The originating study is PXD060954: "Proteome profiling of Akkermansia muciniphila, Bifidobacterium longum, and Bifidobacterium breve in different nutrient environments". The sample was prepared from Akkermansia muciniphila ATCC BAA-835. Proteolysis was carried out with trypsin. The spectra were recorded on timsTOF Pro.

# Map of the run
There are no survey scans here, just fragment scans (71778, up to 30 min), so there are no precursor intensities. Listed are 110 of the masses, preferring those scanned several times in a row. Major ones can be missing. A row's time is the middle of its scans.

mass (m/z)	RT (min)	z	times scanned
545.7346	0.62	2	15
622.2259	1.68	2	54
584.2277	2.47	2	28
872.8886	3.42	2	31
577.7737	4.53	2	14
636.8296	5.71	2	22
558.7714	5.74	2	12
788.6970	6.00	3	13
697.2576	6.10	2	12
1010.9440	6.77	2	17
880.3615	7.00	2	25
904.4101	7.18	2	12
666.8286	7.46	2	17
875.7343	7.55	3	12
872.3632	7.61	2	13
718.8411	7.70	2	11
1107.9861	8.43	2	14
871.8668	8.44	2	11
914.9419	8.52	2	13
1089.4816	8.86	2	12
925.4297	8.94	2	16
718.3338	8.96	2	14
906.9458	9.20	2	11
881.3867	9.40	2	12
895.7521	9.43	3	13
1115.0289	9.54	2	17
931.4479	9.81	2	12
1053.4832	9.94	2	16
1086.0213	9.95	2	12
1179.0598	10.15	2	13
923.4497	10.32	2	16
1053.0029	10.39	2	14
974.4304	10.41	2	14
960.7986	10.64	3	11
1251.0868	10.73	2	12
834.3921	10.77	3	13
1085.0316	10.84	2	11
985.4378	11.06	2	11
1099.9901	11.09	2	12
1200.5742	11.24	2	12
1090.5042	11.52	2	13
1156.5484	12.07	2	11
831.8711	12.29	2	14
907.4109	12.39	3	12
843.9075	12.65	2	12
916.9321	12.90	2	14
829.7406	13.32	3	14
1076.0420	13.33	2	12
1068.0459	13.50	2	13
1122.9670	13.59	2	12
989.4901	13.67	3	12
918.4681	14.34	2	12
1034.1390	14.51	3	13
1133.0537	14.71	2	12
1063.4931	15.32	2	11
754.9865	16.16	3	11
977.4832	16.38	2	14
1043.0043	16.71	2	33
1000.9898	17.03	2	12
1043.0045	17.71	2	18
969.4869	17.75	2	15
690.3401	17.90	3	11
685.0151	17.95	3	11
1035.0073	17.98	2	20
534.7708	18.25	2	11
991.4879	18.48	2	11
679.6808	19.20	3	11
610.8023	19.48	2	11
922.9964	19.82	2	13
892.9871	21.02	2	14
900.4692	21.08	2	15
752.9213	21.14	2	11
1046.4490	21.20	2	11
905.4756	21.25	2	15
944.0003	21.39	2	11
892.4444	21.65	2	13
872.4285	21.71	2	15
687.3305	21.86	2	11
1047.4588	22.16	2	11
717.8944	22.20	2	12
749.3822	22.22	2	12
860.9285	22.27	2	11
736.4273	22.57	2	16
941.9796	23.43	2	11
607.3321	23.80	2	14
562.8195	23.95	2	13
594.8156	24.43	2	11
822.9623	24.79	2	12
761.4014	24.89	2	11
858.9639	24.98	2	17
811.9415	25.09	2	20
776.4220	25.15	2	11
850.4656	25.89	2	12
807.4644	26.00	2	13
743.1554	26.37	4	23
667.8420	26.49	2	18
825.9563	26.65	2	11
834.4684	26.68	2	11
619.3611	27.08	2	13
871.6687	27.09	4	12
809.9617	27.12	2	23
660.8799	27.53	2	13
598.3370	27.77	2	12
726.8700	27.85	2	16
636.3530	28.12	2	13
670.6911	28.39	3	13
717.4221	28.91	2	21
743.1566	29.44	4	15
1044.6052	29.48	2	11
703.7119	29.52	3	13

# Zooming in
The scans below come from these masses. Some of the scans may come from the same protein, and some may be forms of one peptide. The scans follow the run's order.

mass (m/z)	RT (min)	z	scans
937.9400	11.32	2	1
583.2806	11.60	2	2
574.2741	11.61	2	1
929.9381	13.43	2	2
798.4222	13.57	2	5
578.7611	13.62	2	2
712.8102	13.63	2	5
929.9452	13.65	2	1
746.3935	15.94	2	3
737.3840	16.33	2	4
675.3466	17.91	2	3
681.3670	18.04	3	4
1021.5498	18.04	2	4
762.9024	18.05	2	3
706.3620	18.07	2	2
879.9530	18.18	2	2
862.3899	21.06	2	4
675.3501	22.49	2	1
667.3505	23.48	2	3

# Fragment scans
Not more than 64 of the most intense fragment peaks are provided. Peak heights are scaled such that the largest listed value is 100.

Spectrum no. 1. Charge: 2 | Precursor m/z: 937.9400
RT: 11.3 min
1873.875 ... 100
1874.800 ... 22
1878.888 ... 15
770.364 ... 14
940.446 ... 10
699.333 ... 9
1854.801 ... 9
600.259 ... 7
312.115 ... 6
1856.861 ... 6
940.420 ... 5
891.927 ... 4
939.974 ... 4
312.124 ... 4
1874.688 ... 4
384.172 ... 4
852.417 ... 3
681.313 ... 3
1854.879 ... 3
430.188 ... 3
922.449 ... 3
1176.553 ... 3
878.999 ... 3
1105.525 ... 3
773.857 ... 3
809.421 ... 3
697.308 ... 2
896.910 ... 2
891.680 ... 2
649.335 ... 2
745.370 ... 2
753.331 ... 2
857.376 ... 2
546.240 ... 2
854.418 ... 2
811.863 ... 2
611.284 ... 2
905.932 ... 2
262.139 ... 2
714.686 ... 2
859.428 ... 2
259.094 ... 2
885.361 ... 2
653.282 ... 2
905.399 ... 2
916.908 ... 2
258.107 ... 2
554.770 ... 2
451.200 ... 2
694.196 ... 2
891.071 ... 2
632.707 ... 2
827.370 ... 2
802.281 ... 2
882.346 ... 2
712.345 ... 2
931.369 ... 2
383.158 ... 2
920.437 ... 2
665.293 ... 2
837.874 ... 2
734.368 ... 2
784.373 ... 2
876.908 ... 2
Proposed peptides:
1) QEAAEAVAPQEQTM(ox)LDK, probability 0.70
From: MotA/TolQ/ExbB proton channel (Amuc_0548, B2UP16), if the peptide is right
Fragment matches: b8 at 770.364, b7 at 699.333, b6 at 600.259, b3-NH3 at 312.115, b7-H2O at 681.313, y10 at 1176.553, y9 at 1105.525, b8-NH3 at 753.331, y2 at 262.139, b2 at 258.107, b4-NH3 at 383.158

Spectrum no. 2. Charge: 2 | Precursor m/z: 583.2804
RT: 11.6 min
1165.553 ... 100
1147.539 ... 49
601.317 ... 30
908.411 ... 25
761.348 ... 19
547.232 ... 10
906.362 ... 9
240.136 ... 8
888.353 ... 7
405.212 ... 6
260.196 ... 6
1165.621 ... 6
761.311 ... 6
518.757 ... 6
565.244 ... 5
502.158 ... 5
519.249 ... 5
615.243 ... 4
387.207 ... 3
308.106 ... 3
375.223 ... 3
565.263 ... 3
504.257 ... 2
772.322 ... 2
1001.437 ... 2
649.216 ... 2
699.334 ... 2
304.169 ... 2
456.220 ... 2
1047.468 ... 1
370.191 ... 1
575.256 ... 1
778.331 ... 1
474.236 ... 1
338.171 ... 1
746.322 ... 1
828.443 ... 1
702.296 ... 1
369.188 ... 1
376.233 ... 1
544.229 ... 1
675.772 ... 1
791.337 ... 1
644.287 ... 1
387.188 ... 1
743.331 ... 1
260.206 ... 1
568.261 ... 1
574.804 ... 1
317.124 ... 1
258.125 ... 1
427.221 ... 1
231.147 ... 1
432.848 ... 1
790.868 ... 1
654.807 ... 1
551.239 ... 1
Proposed peptides:
1) EKFC(cam)PEDLK, probability 0.99
From: MotA/TolQ/ExbB proton channel (Amuc_0548, B2UP16)
Fragment matches: precursor at 1165.553, y5 at 601.317, y7 at 908.411, y6 at 761.348, b4-H2O at 547.232, b7 at 906.362, b2-H2O at 240.136, b7-H2O at 888.353, b3 at 405.212, y2 at 260.196, y8^2 at 518.757, b4 at 565.244, internal C(cam)PED at 502.158, y3 at 375.223, b8-H2O at 1001.437, b6 at 791.337, b5-H2O at 644.287, y6-H2O at 743.331

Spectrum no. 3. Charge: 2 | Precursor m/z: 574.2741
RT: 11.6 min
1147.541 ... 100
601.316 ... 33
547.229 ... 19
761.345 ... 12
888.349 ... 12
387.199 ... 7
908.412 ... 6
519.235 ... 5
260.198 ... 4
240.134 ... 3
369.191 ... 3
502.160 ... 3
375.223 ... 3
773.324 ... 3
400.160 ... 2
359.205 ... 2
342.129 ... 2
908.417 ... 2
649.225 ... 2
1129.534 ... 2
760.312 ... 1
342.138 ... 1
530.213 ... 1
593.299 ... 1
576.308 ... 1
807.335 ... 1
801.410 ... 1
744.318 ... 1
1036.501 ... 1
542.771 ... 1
Against scan 2, this peptide measures about 18.01 Da lighter. The peaks in common include scan 2's y2, y3, y5, y6 and y7. Moved by the same mass: scan 2's b3 to 387.199, b4 to 547.229, b6 to 773.324, b7 to 888.349.
Proposed peptides:
1) (pyro)-EKFC(cam)PEDLK, probability 0.85
From: MotA/TolQ/ExbB proton channel (Amuc_0548, B2UP16)
Fragment matches: precursor at 1147.541, y5 at 601.316, b4 at 547.229, y6 at 761.345, b7 at 888.349, b3 at 387.199, a4 at 519.235, y2 at 260.198, b2 at 240.134, b3-H2O at 369.191, internal C(cam)PED at 502.160, y3 at 375.223, b6 at 773.324, a3 at 359.205, internal PED at 342.129, y7 at 908.417, b4-NH3 at 530.213, y6-NH3 at 744.318, y8 at 1036.501

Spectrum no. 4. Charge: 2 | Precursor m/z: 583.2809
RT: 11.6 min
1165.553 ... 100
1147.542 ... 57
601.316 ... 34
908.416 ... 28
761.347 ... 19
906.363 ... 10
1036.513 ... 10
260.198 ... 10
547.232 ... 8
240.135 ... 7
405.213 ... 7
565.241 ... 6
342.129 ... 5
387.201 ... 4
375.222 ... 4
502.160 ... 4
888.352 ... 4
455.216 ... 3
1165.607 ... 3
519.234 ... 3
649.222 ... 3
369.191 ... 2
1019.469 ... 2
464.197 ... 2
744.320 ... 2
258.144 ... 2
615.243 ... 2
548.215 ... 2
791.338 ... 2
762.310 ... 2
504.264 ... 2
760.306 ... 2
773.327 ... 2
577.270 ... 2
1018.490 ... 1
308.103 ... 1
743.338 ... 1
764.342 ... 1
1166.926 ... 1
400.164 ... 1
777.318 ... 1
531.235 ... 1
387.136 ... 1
The same precursor as scan 2 and at about the same time. Shared peaks include scan 2's b4, b6, b7, y2, y3, y5, y6 and y7.
Proposed peptides:
1) EKFC(cam)PEDLK, probability 0.99
From: MotA/TolQ/ExbB proton channel (Amuc_0548, B2UP16)
Fragment matches: precursor at 1165.553, y5 at 601.316, y7 at 908.416, y6 at 761.347, b7 at 906.363, y8 at 1036.513, y2 at 260.198, b4-H2O at 547.232, b2-H2O at 240.135, b3 at 405.213, b4 at 565.241, internal PED at 342.129, b3-H2O at 387.201, y3 at 375.222, internal C(cam)PED at 502.160, b7-H2O at 888.352, y6-NH3 at 744.320, b2 at 258.144, b4-NH3 at 548.215, b6 at 791.338, y4 at 504.264, b6-H2O at 773.327, y8-H2O at 1018.490, internal FC(cam) at 308.103, y6-H2O at 743.338

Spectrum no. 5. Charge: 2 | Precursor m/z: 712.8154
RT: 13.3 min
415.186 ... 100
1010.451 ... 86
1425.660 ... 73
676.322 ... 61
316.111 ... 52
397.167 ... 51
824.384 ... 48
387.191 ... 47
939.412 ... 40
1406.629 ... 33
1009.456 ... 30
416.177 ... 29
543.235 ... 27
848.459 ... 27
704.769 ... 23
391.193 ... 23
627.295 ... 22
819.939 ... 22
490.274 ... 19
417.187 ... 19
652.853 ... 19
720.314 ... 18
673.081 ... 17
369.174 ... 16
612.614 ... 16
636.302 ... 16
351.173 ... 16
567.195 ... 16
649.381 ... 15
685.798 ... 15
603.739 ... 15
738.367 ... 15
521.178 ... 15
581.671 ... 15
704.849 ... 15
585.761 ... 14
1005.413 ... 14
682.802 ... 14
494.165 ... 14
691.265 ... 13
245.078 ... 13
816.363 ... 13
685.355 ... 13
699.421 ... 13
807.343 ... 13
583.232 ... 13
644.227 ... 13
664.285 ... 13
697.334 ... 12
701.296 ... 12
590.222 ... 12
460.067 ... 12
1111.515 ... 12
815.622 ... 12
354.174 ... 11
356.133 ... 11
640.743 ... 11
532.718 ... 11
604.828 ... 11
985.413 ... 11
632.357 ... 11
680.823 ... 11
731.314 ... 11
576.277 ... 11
Proposed peptides:
1) EDAVADFTANESR, probability 0.99
From: MotA/TolQ/ExbB proton channel (Amuc_0548, B2UP16)
Fragment matches: b4 at 415.186, y9 at 1010.451, b3 at 316.111, b4-H2O at 397.167, y7 at 824.384, y8 at 939.412, internal TANE at 416.177, y3 at 391.193, b2 at 245.078, b6-H2O at 583.232, y5 at 576.277

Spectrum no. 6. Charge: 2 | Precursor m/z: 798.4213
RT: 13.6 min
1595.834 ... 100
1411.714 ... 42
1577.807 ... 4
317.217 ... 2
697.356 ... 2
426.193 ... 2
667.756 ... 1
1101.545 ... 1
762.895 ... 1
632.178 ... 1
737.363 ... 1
Proposed peptides:
1) ALPNVDATRPEDLGK, probability 0.80
From: MotA/TolQ/ExbB proton channel (Amuc_0548, B2UP16), if the peptide is right
Fragment matches: precursor at 1595.834, y13 at 1411.714, y3 at 317.217, y13-H2O^2 at 697.356, y10 at 1101.545, y14^2 at 762.895

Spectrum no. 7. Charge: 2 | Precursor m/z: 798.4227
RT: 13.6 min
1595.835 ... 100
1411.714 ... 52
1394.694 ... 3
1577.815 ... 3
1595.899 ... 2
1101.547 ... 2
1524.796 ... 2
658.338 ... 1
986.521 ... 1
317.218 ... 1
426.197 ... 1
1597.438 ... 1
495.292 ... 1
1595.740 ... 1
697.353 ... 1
Proposed peptides:
1) ALPNVDATRPEDLGK, probability 0.90
From: MotA/TolQ/ExbB proton channel (Amuc_0548, B2UP16)
Fragment matches: precursor at 1595.835, y13 at 1411.714, y13-NH3 at 1394.694, y10 at 1101.547, y14 at 1524.796, y6 at 658.338, y9 at 986.521, y3 at 317.218, internal PNVD at 426.197, b5 at 495.292, y13-H2O^2 at 697.353

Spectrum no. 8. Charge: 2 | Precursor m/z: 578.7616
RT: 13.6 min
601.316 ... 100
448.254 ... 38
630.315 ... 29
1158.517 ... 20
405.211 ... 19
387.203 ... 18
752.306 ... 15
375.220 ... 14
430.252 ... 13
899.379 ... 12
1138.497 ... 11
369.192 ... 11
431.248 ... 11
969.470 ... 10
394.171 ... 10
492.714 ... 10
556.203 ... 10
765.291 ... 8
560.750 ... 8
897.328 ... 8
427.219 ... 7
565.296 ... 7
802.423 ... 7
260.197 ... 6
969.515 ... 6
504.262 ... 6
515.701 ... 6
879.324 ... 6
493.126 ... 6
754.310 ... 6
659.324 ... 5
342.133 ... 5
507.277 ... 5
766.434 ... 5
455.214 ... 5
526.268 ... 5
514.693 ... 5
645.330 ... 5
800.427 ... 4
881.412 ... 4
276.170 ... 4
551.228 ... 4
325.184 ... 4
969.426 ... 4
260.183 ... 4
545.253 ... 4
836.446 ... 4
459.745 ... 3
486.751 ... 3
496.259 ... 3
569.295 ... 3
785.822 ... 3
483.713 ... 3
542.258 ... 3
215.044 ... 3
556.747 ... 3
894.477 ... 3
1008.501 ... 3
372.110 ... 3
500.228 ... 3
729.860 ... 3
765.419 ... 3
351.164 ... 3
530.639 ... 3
Compared with scan 2, this peptide measures about 9.04 Da lighter. Shared peaks include scan 2's b3, y2, y3 and y5. Shifted by that mass: scan 2's b4 to 556.203, b7 to 897.328, y6 to 752.306, y7 to 899.379.
Proposed peptides:
1) EKFC(triox)PEDLK, probability 0.90
From: MotA/TolQ/ExbB proton channel (Amuc_0548, B2UP16)
Fragment matches: y5 at 601.316, b3 at 405.211, b3-H2O at 387.203, y6 at 752.306, y3 at 375.220, y7 at 899.379, b4 at 556.203, b7 at 897.328, y2 at 260.197, y4 at 504.262, b7-H2O at 879.324, internal PEDL at 455.214

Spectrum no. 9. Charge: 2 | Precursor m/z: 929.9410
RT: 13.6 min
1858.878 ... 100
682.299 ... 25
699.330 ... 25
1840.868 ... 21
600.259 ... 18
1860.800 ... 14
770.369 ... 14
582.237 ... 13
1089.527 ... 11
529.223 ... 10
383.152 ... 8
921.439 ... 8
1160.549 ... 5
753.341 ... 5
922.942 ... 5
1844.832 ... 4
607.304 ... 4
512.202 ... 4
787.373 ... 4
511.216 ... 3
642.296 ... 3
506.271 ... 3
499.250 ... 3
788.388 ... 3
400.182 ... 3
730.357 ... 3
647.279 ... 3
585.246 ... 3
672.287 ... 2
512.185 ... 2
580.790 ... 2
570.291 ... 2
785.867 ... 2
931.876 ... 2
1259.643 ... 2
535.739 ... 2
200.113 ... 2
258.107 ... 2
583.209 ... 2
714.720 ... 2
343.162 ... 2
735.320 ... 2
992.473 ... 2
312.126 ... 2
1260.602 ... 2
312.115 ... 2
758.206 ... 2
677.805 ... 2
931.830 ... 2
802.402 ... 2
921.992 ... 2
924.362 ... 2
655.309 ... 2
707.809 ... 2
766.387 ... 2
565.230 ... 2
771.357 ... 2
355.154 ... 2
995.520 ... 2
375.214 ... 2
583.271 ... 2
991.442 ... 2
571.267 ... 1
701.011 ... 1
Proposed peptides:
1) QEAAEAVAPQEQTMLDK, probability 0.99
From: MotA/TolQ/ExbB proton channel (Amuc_0548, B2UP16)
Fragment matches: precursor at 1858.878, b7-NH3 at 682.299, b7 at 699.330, b6 at 600.259, b8 at 770.369, y9 at 1089.527, b5 at 529.223, b4-NH3 at 383.152, precursor-NH3^2 at 921.439, y10 at 1160.549, b8-NH3 at 753.341, y5 at 607.304, b5-NH3 at 512.202, b5-H2O at 511.216, y4 at 506.271, b4 at 400.182, y13^2 at 730.357, y10^2 at 580.790, y11 at 1259.643, b2 at 258.107, internal AAEA at 343.162, y8 at 992.473, b3-NH3 at 312.115

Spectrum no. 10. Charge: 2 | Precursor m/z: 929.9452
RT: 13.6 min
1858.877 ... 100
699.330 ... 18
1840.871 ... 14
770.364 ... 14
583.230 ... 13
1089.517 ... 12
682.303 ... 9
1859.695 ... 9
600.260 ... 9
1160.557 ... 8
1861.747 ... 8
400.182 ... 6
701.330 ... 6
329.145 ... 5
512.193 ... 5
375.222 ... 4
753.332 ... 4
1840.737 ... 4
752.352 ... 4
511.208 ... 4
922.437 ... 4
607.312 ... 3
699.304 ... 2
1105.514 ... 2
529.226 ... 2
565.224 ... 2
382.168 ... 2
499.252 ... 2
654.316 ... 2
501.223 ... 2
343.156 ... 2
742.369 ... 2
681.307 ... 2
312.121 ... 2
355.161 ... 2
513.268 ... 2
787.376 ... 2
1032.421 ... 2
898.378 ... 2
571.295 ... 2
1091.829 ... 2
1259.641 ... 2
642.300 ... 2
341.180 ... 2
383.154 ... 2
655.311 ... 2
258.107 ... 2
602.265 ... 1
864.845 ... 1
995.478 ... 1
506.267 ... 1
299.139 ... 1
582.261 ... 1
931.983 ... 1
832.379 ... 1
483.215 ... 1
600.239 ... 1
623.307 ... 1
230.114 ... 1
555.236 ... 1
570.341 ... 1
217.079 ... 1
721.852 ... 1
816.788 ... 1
Same precursor as scan 9 and at about the same time. The peaks in common include that scan's b6, b7, b8, y4, y5, y9, y10 and y11.
Proposed peptides:
1) QEAAEAVAPQEQTMLDK, probability 0.99
From: MotA/TolQ/ExbB proton channel (Amuc_0548, B2UP16)
Fragment matches: precursor at 1858.877, b7 at 699.330, b8 at 770.364, b6-NH3 at 583.230, y9 at 1089.517, b7-NH3 at 682.303, b6 at 600.260, y10 at 1160.557, b4 at 400.182, b3 at 329.145, b5-NH3 at 512.193, y3 at 375.222, b8-NH3 at 753.332, b8-H2O at 752.352, b5-H2O at 511.208, y5 at 607.312, b5 at 529.226, b4-H2O at 382.168, a8 at 742.369, b3-NH3 at 312.121, internal PQE at 355.161, y11 at 1259.641, b4-NH3 at 383.154, b2 at 258.107, b10 at 995.478, y4 at 506.267, internal PQEQ at 483.215, a2 at 230.114, y13-NH3^2 at 721.852

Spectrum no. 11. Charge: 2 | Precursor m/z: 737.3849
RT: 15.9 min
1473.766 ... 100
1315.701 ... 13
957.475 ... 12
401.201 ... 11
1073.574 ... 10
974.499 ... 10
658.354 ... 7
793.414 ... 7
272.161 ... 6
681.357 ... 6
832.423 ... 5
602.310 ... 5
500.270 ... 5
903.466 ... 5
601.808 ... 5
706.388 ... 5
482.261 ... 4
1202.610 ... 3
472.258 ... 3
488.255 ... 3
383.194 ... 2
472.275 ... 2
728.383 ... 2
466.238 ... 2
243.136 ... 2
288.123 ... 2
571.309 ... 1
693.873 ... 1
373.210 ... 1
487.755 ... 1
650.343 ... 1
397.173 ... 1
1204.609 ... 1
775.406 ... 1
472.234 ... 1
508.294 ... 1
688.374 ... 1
Proposed peptides:
1) SAIEVAAGS(-h2o)PTYLGR, probability 0.70
From: MotA/TolQ/ExbB proton channel (Amuc_0548, B2UP16), if the peptide is right
Fragment matches: precursor at 1473.766, y13 at 1315.701, y10-NH3 at 957.475, b4 at 401.201, y11 at 1073.574, y10 at 974.499, y13^2 at 658.354, b3 at 272.161, b8-H2O at 681.357, y8 at 832.423, y12^2 iso1 at 602.310, b5 at 500.270, y9 at 903.466, y12^2 at 601.808, y6 at 706.388, b5-H2O at 482.261, y12 at 1202.610, b4-H2O at 383.194, a5 at 472.275, precursor-H2O^2 at 728.383, internal IE at 243.136, b6 at 571.309, y14^2 at 693.873, a4 at 373.210, y10^2 at 487.755, y7 at 775.406, y4 at 508.294, y6-H2O at 688.374

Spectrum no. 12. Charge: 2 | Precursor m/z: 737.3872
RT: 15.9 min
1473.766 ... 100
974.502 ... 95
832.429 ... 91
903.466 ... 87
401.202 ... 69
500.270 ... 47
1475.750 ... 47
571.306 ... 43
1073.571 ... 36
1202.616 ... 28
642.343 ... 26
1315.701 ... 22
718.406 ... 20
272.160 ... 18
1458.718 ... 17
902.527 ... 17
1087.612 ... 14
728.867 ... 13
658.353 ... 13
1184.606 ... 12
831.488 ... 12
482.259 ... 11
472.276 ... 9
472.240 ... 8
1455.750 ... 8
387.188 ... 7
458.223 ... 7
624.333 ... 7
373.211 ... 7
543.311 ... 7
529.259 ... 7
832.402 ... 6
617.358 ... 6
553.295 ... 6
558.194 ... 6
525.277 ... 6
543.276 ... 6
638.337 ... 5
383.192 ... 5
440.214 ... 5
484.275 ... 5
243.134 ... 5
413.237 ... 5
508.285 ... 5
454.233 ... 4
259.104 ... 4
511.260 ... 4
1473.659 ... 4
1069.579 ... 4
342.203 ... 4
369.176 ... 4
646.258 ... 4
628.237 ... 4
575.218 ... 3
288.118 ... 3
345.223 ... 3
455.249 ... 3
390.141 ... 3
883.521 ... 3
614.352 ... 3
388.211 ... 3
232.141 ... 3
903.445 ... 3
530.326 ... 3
Proposed peptides:
1) SAIEVAAGSPT(-h2o)YLGR, probability 0.50
2) SAIEVAAGS(-h2o)PTYLGR, probability 0.35
The peaks do not settle the modification site.
From: MotA/TolQ/ExbB proton channel (Amuc_0548, B2UP16)
Fragment matches for the first candidate: precursor at 1473.766, y10 at 974.502, y8 at 832.429, y9 at 903.466, b4 at 401.202, b5 at 500.270, b6 at 571.306, y11 at 1073.571, y12 at 1202.616, b7 at 642.343, y13 at 1315.701, b3 at 272.160, precursor-NH3^2 at 728.867, y13^2 at 658.353, y12-H2O at 1184.606, b5-H2O at 482.259, a5 at 472.276, b7-H2O at 624.333, a6 at 543.311, b6-H2O at 553.295, b4-H2O at 383.192, internal IE at 243.134, internal AIEV at 413.237, y4 at 508.285, internal IEV at 342.203, y3 at 345.223, a7 at 614.352, y7^2 at 388.211, y2 at 232.141

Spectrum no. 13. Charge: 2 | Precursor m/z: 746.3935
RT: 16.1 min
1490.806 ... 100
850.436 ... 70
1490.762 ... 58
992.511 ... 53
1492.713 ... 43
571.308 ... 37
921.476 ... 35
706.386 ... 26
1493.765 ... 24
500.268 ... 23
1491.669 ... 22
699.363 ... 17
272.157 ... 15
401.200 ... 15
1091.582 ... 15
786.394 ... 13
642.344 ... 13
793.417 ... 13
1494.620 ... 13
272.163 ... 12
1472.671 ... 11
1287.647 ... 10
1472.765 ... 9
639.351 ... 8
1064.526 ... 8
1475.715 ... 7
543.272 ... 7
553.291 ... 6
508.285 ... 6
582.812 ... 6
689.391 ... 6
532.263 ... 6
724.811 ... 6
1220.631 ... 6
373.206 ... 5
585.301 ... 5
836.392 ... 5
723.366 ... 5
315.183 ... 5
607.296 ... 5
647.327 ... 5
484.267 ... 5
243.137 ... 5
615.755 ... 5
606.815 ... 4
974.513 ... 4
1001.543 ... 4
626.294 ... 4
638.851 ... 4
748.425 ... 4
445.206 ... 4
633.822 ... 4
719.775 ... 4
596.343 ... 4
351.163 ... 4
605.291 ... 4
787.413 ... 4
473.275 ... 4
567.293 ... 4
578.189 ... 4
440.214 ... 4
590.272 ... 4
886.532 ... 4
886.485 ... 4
Proposed peptides:
1) SAIEVAAGSPTYLGR, probability 0.99
From: MotA/TolQ/ExbB proton channel (Amuc_0548, B2UP16)
Fragment matches: y8 at 850.436, y10 at 992.511, b6 at 571.308, y9 at 921.476, y6 at 706.386, b5 at 500.268, b8 at 699.363, b4 at 401.200, y11 at 1091.582, b9 at 786.394, b7 at 642.344, y7 at 793.417, b3 at 272.163, b6-H2O at 553.291, y4 at 508.285, y12 at 1220.631, a4 at 373.206, y10-H2O at 974.513

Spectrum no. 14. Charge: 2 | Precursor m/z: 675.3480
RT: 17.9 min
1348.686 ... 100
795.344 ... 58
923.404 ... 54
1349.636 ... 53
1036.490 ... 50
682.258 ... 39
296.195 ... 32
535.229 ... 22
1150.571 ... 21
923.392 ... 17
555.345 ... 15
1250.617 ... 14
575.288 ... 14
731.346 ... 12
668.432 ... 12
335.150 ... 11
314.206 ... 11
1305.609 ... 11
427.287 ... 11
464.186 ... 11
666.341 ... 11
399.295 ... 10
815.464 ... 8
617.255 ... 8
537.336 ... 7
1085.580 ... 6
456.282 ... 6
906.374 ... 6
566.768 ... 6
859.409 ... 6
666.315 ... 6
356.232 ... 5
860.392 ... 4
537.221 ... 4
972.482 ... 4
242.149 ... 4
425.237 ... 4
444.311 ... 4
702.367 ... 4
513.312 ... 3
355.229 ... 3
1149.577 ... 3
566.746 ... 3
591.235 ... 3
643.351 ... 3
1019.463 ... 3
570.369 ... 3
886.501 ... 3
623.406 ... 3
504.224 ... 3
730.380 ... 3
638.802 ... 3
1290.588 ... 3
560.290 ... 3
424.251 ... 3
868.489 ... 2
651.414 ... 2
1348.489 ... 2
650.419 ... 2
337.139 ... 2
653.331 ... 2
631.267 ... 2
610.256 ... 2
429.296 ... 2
Proposed peptides:
1) VTLLQLM(ox)AEC(cam)R, probability 0.99
From: MotA/TolQ/ExbB proton channel (Amuc_0548, B2UP16)
Fragment matches: y6 at 795.344, y7 at 923.404, y8 at 1036.490, y5 at 682.258, b3-H2O at 296.195, y4 at 535.229, b5 at 555.345, y10 at 1250.617, y9^2 at 575.288, y6-CH4SO at 731.346, b6 at 668.432, y2 at 335.150, b3 at 314.206, b4 at 427.287, y3 at 464.186, precursor-H2O^2 at 666.341, a4 at 399.295, b7 at 815.464, b5-H2O at 537.336, internal TLLQ at 456.282, y7-NH3 at 906.374, y9-NH3^2 at 566.768, y7-CH4SO at 859.409, y8-CH4SO at 972.482, internal LQ at 242.149, internal LLQ at 355.229, y9 at 1149.577, precursor-CH4SO^2 at 643.351, y8-NH3 at 1019.463, b8 at 886.501, b8-H2O at 868.489, b6-NH3 at 651.414, b6-H2O at 650.419

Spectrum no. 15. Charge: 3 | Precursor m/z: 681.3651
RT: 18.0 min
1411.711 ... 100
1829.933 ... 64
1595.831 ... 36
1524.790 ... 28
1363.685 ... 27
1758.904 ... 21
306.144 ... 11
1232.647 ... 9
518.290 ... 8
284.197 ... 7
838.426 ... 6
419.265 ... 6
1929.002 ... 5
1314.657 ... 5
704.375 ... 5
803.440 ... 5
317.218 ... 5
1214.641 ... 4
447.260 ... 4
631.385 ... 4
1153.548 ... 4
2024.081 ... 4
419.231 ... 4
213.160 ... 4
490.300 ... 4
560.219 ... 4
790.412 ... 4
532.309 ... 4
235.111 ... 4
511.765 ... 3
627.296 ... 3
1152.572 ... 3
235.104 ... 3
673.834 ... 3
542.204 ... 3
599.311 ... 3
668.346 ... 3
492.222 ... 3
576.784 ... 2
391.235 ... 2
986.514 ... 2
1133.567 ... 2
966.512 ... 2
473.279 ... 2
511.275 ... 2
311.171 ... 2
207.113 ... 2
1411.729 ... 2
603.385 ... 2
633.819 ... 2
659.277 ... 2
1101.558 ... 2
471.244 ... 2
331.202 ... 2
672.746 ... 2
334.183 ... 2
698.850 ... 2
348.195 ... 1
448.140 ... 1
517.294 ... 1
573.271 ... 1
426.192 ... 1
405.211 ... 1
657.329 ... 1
Compared with scan 7, this peptide measures about 446.24 Da heavier. The peaks in common include that scan's y3, y9, y10, y13 and y14.
Proposed peptides:
1) LVAYALPNVDATRPEDLGK, probability 0.99
From: MotA/TolQ/ExbB proton channel (Amuc_0548, B2UP16)
Fragment matches: y13 at 1411.711, y17 at 1829.933, y15 at 1595.831, y14 at 1524.790, y16 at 1758.904, internal AYA at 306.144, b5 at 518.290, b3 at 284.197, a4 at 419.265, y18 at 1929.002, y12 at 1314.657, y3 at 317.218, b4 at 447.260, b6 at 631.385, internal AYAL at 419.231, b2 at 213.160, a5 at 490.300, y9 at 986.514, internal PNV at 311.171, a6 at 603.385, y10 at 1101.558, internal VAYA at 405.211
Further peaks fit a co-eluting peptide: EDSDIVLVGEMR/2 at m/z 681.83, with y4 at 492.222, b5 at 560.219, y6 at 704.375, y7 at 803.440

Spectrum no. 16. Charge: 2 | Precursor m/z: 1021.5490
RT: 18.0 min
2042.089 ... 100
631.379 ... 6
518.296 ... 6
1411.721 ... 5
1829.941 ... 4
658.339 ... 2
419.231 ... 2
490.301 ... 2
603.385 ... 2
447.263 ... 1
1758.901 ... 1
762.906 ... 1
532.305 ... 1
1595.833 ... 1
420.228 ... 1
Same neutral mass as scan 15, at another charge and at about the same time. The peaks in common include scan 15's b4, b5, b6, y13, y15, y16 and y17.
Proposed peptides:
1) LVAYALPNVDATRPEDLGK, probability 0.90
From: MotA/TolQ/ExbB proton channel (Amuc_0548, B2UP16)
Fragment matches: precursor at 2042.089, b6 at 631.379, b5 at 518.296, y13 at 1411.721, y17 at 1829.941, y6 at 658.339, internal AYAL at 419.231, a5 at 490.301, a6 at 603.385, b4 at 447.263, y16 at 1758.901, y14^2 at 762.906, y15 at 1595.833

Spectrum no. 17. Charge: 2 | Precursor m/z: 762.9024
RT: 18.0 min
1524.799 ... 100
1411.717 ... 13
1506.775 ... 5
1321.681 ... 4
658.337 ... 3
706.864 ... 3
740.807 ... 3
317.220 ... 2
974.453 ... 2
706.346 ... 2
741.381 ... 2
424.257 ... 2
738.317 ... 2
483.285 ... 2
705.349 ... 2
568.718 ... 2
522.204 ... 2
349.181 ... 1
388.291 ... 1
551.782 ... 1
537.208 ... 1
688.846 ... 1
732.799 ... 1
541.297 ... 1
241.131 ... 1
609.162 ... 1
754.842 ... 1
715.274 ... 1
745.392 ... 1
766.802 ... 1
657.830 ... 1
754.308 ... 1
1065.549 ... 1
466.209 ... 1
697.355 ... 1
Compared with scan 7, this peptide measures about 71.04 Da lighter. Recurring here: that scan's y3, y6 and y13. Shifted by that mass: scan 7's b5 to 424.257 (b4 here).
Proposed peptides:
1) LPNVDATRPEDLGK, probability 0.85
From: MotA/TolQ/ExbB proton channel (Amuc_0548, B2UP16)
Fragment matches: precursor at 1524.799, y13 at 1411.717, b12 at 1321.681, y6 at 658.337, y3 at 317.220, b4 at 424.257, y12^2 at 657.830, y13-H2O^2 at 697.355

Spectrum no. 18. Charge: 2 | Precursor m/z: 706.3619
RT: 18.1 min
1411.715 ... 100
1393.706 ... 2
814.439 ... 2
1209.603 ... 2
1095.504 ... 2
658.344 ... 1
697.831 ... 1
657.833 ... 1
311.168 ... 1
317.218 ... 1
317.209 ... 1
Compared with scan 17, the neutral mass is about 113.08 Da lighter. The peaks in common include that scan's y3, y6 and y12^2. Moved by the same mass: that scan's b4 to 311.168 (b3 here).
Proposed peptides:
1) PNVDATRPEDLGK, probability 0.90
From: MotA/TolQ/ExbB proton channel (Amuc_0548, B2UP16)
Fragment matches: precursor at 1411.715, y7 at 814.439, b10 at 1095.504, y6 at 658.344, y12^2 at 657.833, b3 at 311.168, y3 at 317.218

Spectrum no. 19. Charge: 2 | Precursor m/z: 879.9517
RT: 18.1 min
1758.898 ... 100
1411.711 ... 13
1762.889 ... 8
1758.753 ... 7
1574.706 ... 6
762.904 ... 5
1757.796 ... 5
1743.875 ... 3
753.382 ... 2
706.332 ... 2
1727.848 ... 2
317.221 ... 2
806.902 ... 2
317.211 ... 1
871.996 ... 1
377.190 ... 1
Proposed peptides:
1) YALPNVDATRPEDLGK, probability 0.90
From: MotA/TolQ/ExbB proton channel (Amuc_0548, B2UP16)
Fragment matches: precursor at 1758.898, y13 at 1411.711, y14^2 at 762.904, y3 at 317.221, b15^2 at 806.902

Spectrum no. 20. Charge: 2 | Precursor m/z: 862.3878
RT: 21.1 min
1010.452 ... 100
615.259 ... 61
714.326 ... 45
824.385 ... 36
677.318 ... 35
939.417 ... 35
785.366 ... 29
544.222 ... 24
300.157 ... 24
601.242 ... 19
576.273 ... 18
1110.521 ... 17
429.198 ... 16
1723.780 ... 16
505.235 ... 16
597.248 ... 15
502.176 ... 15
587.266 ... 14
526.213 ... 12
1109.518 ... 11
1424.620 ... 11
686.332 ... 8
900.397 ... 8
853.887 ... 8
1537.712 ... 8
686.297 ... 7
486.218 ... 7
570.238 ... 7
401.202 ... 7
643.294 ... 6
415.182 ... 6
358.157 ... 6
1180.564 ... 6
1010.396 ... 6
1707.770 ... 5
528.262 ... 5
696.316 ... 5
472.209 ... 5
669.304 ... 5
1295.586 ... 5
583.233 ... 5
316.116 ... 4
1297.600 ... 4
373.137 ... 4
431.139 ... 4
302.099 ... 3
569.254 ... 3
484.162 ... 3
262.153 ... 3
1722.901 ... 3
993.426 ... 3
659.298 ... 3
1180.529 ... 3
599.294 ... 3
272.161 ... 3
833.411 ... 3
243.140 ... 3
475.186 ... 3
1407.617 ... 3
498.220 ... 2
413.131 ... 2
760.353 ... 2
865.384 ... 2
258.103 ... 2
Against scan 5, this peptide measures about 299.14 Da heavier. The peaks in common include that scan's y5, y7, y8 and y9. Shifted by that mass: that scan's b2 to 544.222 (b5 here), b3 to 615.259 (b6 here), b4 to 714.326 (b7 here).
Proposed peptides:
1) DAIEDAVADFTANESR, probability 0.99
From: MotA/TolQ/ExbB proton channel (Amuc_0548, B2UP16)
Fragment matches: y9 at 1010.452, b6 at 615.259, b7 at 714.326, y7 at 824.385, y6 at 677.318, y8 at 939.417, b8 at 785.366, b5 at 544.222, b3 at 300.157, y5 at 576.273, b4 at 429.198, precursor at 1723.780, y4 at 505.235, b6-H2O at 597.248, a6 at 587.266, b5-H2O at 526.213, y10 at 1109.518, y13 at 1424.620, a7 at 686.332, b9 at 900.397, precursor-NH3^2 at 853.887, y14 at 1537.712, a4 at 401.202, internal EDAV at 415.182, y11 at 1180.564, b7-H2O at 696.316, y12 at 1295.586, internal EDA at 316.116, y2 at 262.153, y9-NH3 at 993.426, y6-H2O at 659.298, a3 at 272.161, y13-NH3 at 1407.617, y14-H2O^2 at 760.353

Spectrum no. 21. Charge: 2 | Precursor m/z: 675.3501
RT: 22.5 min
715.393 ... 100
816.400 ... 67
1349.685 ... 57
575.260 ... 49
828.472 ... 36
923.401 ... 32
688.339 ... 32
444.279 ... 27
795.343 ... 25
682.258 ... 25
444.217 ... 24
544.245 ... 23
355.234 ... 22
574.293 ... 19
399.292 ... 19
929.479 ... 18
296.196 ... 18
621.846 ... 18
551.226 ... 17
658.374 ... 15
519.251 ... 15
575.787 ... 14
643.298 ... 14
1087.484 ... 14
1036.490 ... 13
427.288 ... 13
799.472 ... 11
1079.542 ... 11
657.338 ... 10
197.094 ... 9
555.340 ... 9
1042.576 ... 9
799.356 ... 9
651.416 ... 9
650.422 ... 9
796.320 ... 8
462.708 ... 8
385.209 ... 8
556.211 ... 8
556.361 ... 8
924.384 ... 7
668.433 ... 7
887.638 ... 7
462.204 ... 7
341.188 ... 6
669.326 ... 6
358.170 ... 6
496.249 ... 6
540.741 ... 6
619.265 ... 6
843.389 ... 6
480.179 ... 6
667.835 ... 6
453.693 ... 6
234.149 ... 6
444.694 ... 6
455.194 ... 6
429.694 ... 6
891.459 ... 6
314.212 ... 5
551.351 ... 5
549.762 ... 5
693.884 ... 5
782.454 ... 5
Same precursor as scan 14, but 5 min later. Shared peaks include that scan's b4, b5, b6, y5, y6, y7 and y8.
Proposed peptides:
1) VTLLQLM(ox)AEC(cam)R, probability 0.90
From: MotA/TolQ/ExbB proton channel (Amuc_0548, B2UP16)
Fragment matches: precursor at 1349.685, y7 at 923.401, y6 at 795.343, y5 at 682.258, a4 at 399.292, b3-H2O at 296.196, y8 at 1036.490, b4 at 427.288, b5 at 555.340, b6-H2O at 650.422, b6 at 668.433, y7^2 at 462.204, y7-NH3^2 at 453.693

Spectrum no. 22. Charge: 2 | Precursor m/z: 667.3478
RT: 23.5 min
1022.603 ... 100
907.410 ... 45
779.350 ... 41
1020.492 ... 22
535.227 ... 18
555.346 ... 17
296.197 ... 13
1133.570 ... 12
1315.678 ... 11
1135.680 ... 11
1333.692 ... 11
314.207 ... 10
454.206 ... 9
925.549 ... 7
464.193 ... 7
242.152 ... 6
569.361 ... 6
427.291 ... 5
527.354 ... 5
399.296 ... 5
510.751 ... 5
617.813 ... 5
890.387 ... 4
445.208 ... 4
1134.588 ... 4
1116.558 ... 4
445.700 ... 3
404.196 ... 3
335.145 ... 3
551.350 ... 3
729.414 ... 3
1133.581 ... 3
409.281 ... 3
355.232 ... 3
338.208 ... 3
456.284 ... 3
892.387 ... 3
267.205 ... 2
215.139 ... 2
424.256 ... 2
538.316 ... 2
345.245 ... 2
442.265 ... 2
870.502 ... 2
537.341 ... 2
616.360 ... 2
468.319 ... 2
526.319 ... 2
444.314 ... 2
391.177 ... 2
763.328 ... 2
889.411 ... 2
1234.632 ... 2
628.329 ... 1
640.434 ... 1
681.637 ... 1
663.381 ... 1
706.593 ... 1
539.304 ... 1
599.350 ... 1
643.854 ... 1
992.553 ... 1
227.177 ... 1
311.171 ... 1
Compared with scan 14, this peptide measures about 16.00 Da lighter. Shared peaks include that scan's b3, b4, b5, y2, y3 and y4. Shifted by that mass: that scan's b8 to 870.502, y6 to 779.350, y7 to 907.410, y8 to 1020.492, y9 to 1133.581.
Proposed peptides:
1) VTLLQLMAEC(cam)R, probability 0.99
From: MotA/TolQ/ExbB proton channel (Amuc_0548, B2UP16)
Fragment matches: y7 at 907.410, y6 at 779.350, y8 at 1020.492, y4 at 535.227, b5 at 555.346, b3-H2O at 296.197, precursor at 1333.692, b3 at 314.207, y7^2 at 454.206, y3 at 464.193, b4 at 427.291, a5 at 527.354, a4 at 399.296, y8^2 at 510.751, y10^2 at 617.813, y7-NH3 at 890.387, y7-H2O^2 at 445.208, y9 iso1 at 1134.588, y9-NH3 at 1116.558, y7-NH3^2 at 445.700, y2 at 335.145, y9 at 1133.581, b4-H2O at 409.281, internal LLQ at 355.232, internal TL at 215.139, b5-NH3 at 538.316, b8 at 870.502, b5-H2O at 537.341, internal LLQL at 468.319, y7-H2O at 889.411, y10 at 1234.632, internal LL at 227.177
Further peaks fit a co-eluting peptide: VVIPPVLIVC(cam)PK/2 at m/z 667.41, with y3 at 404.196, y8 at 925.549, y9 at 1022.603, y10 at 1135.680

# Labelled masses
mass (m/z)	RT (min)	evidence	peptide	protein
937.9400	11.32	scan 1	QEAAEAVAPQEQTM(ox)LDK (uncertain)	MotA/TolQ/ExbB proton channel (B2UP16), if the peptide is right
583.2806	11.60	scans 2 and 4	EKFC(cam)PEDLK	MotA/TolQ/ExbB proton channel (B2UP16)
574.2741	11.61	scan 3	(pyro)-EKFC(cam)PEDLK	MotA/TolQ/ExbB proton channel (B2UP16)
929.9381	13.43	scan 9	QEAAEAVAPQEQTMLDK	MotA/TolQ/ExbB proton channel (B2UP16)
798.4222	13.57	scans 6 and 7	ALPNVDATRPEDLGK	MotA/TolQ/ExbB proton channel (B2UP16)
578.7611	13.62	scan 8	EKFC(triox)PEDLK	MotA/TolQ/ExbB proton channel (B2UP16)
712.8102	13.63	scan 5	EDAVADFTANESR	MotA/TolQ/ExbB proton channel (B2UP16)
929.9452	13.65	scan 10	QEAAEAVAPQEQTMLDK	MotA/TolQ/ExbB proton channel (B2UP16)
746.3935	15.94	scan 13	SAIEVAAGSPTYLGR	MotA/TolQ/ExbB proton channel (B2UP16)
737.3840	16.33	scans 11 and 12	SAIEVAAGS(-h2o)PTYLGR (uncertain)	MotA/TolQ/ExbB proton channel (B2UP16), if the peptide is right
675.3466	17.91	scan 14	VTLLQLM(ox)AEC(cam)R	MotA/TolQ/ExbB proton channel (B2UP16)
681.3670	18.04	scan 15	LVAYALPNVDATRPEDLGK	MotA/TolQ/ExbB proton channel (B2UP16)
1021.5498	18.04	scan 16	LVAYALPNVDATRPEDLGK	MotA/TolQ/ExbB proton channel (B2UP16)
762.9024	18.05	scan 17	LPNVDATRPEDLGK	MotA/TolQ/ExbB proton channel (B2UP16)
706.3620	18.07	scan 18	PNVDATRPEDLGK	MotA/TolQ/ExbB proton channel (B2UP16)
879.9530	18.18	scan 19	YALPNVDATRPEDLGK	MotA/TolQ/ExbB proton channel (B2UP16)
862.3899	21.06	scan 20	DAIEDAVADFTANESR	MotA/TolQ/ExbB proton channel (B2UP16)
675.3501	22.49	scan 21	VTLLQLM(ox)AEC(cam)R	MotA/TolQ/ExbB proton channel (B2UP16)
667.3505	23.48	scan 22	VTLLQLMAEC(cam)R	MotA/TolQ/ExbB proton channel (B2UP16)

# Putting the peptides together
- Scans 2, 3, 4, 5, 7, 8, 9, 10, 12, 13, 14, 15, 16, 17, 18, 19, 20, 21 and 22: 11 peptides of MotA/TolQ/ExbB proton channel (Amuc_0548, B2UP16). These scans cover residues 29-45, 78-97 and 100-149 of its 263 residues. Scans 1, 6 and 11 may belong here too.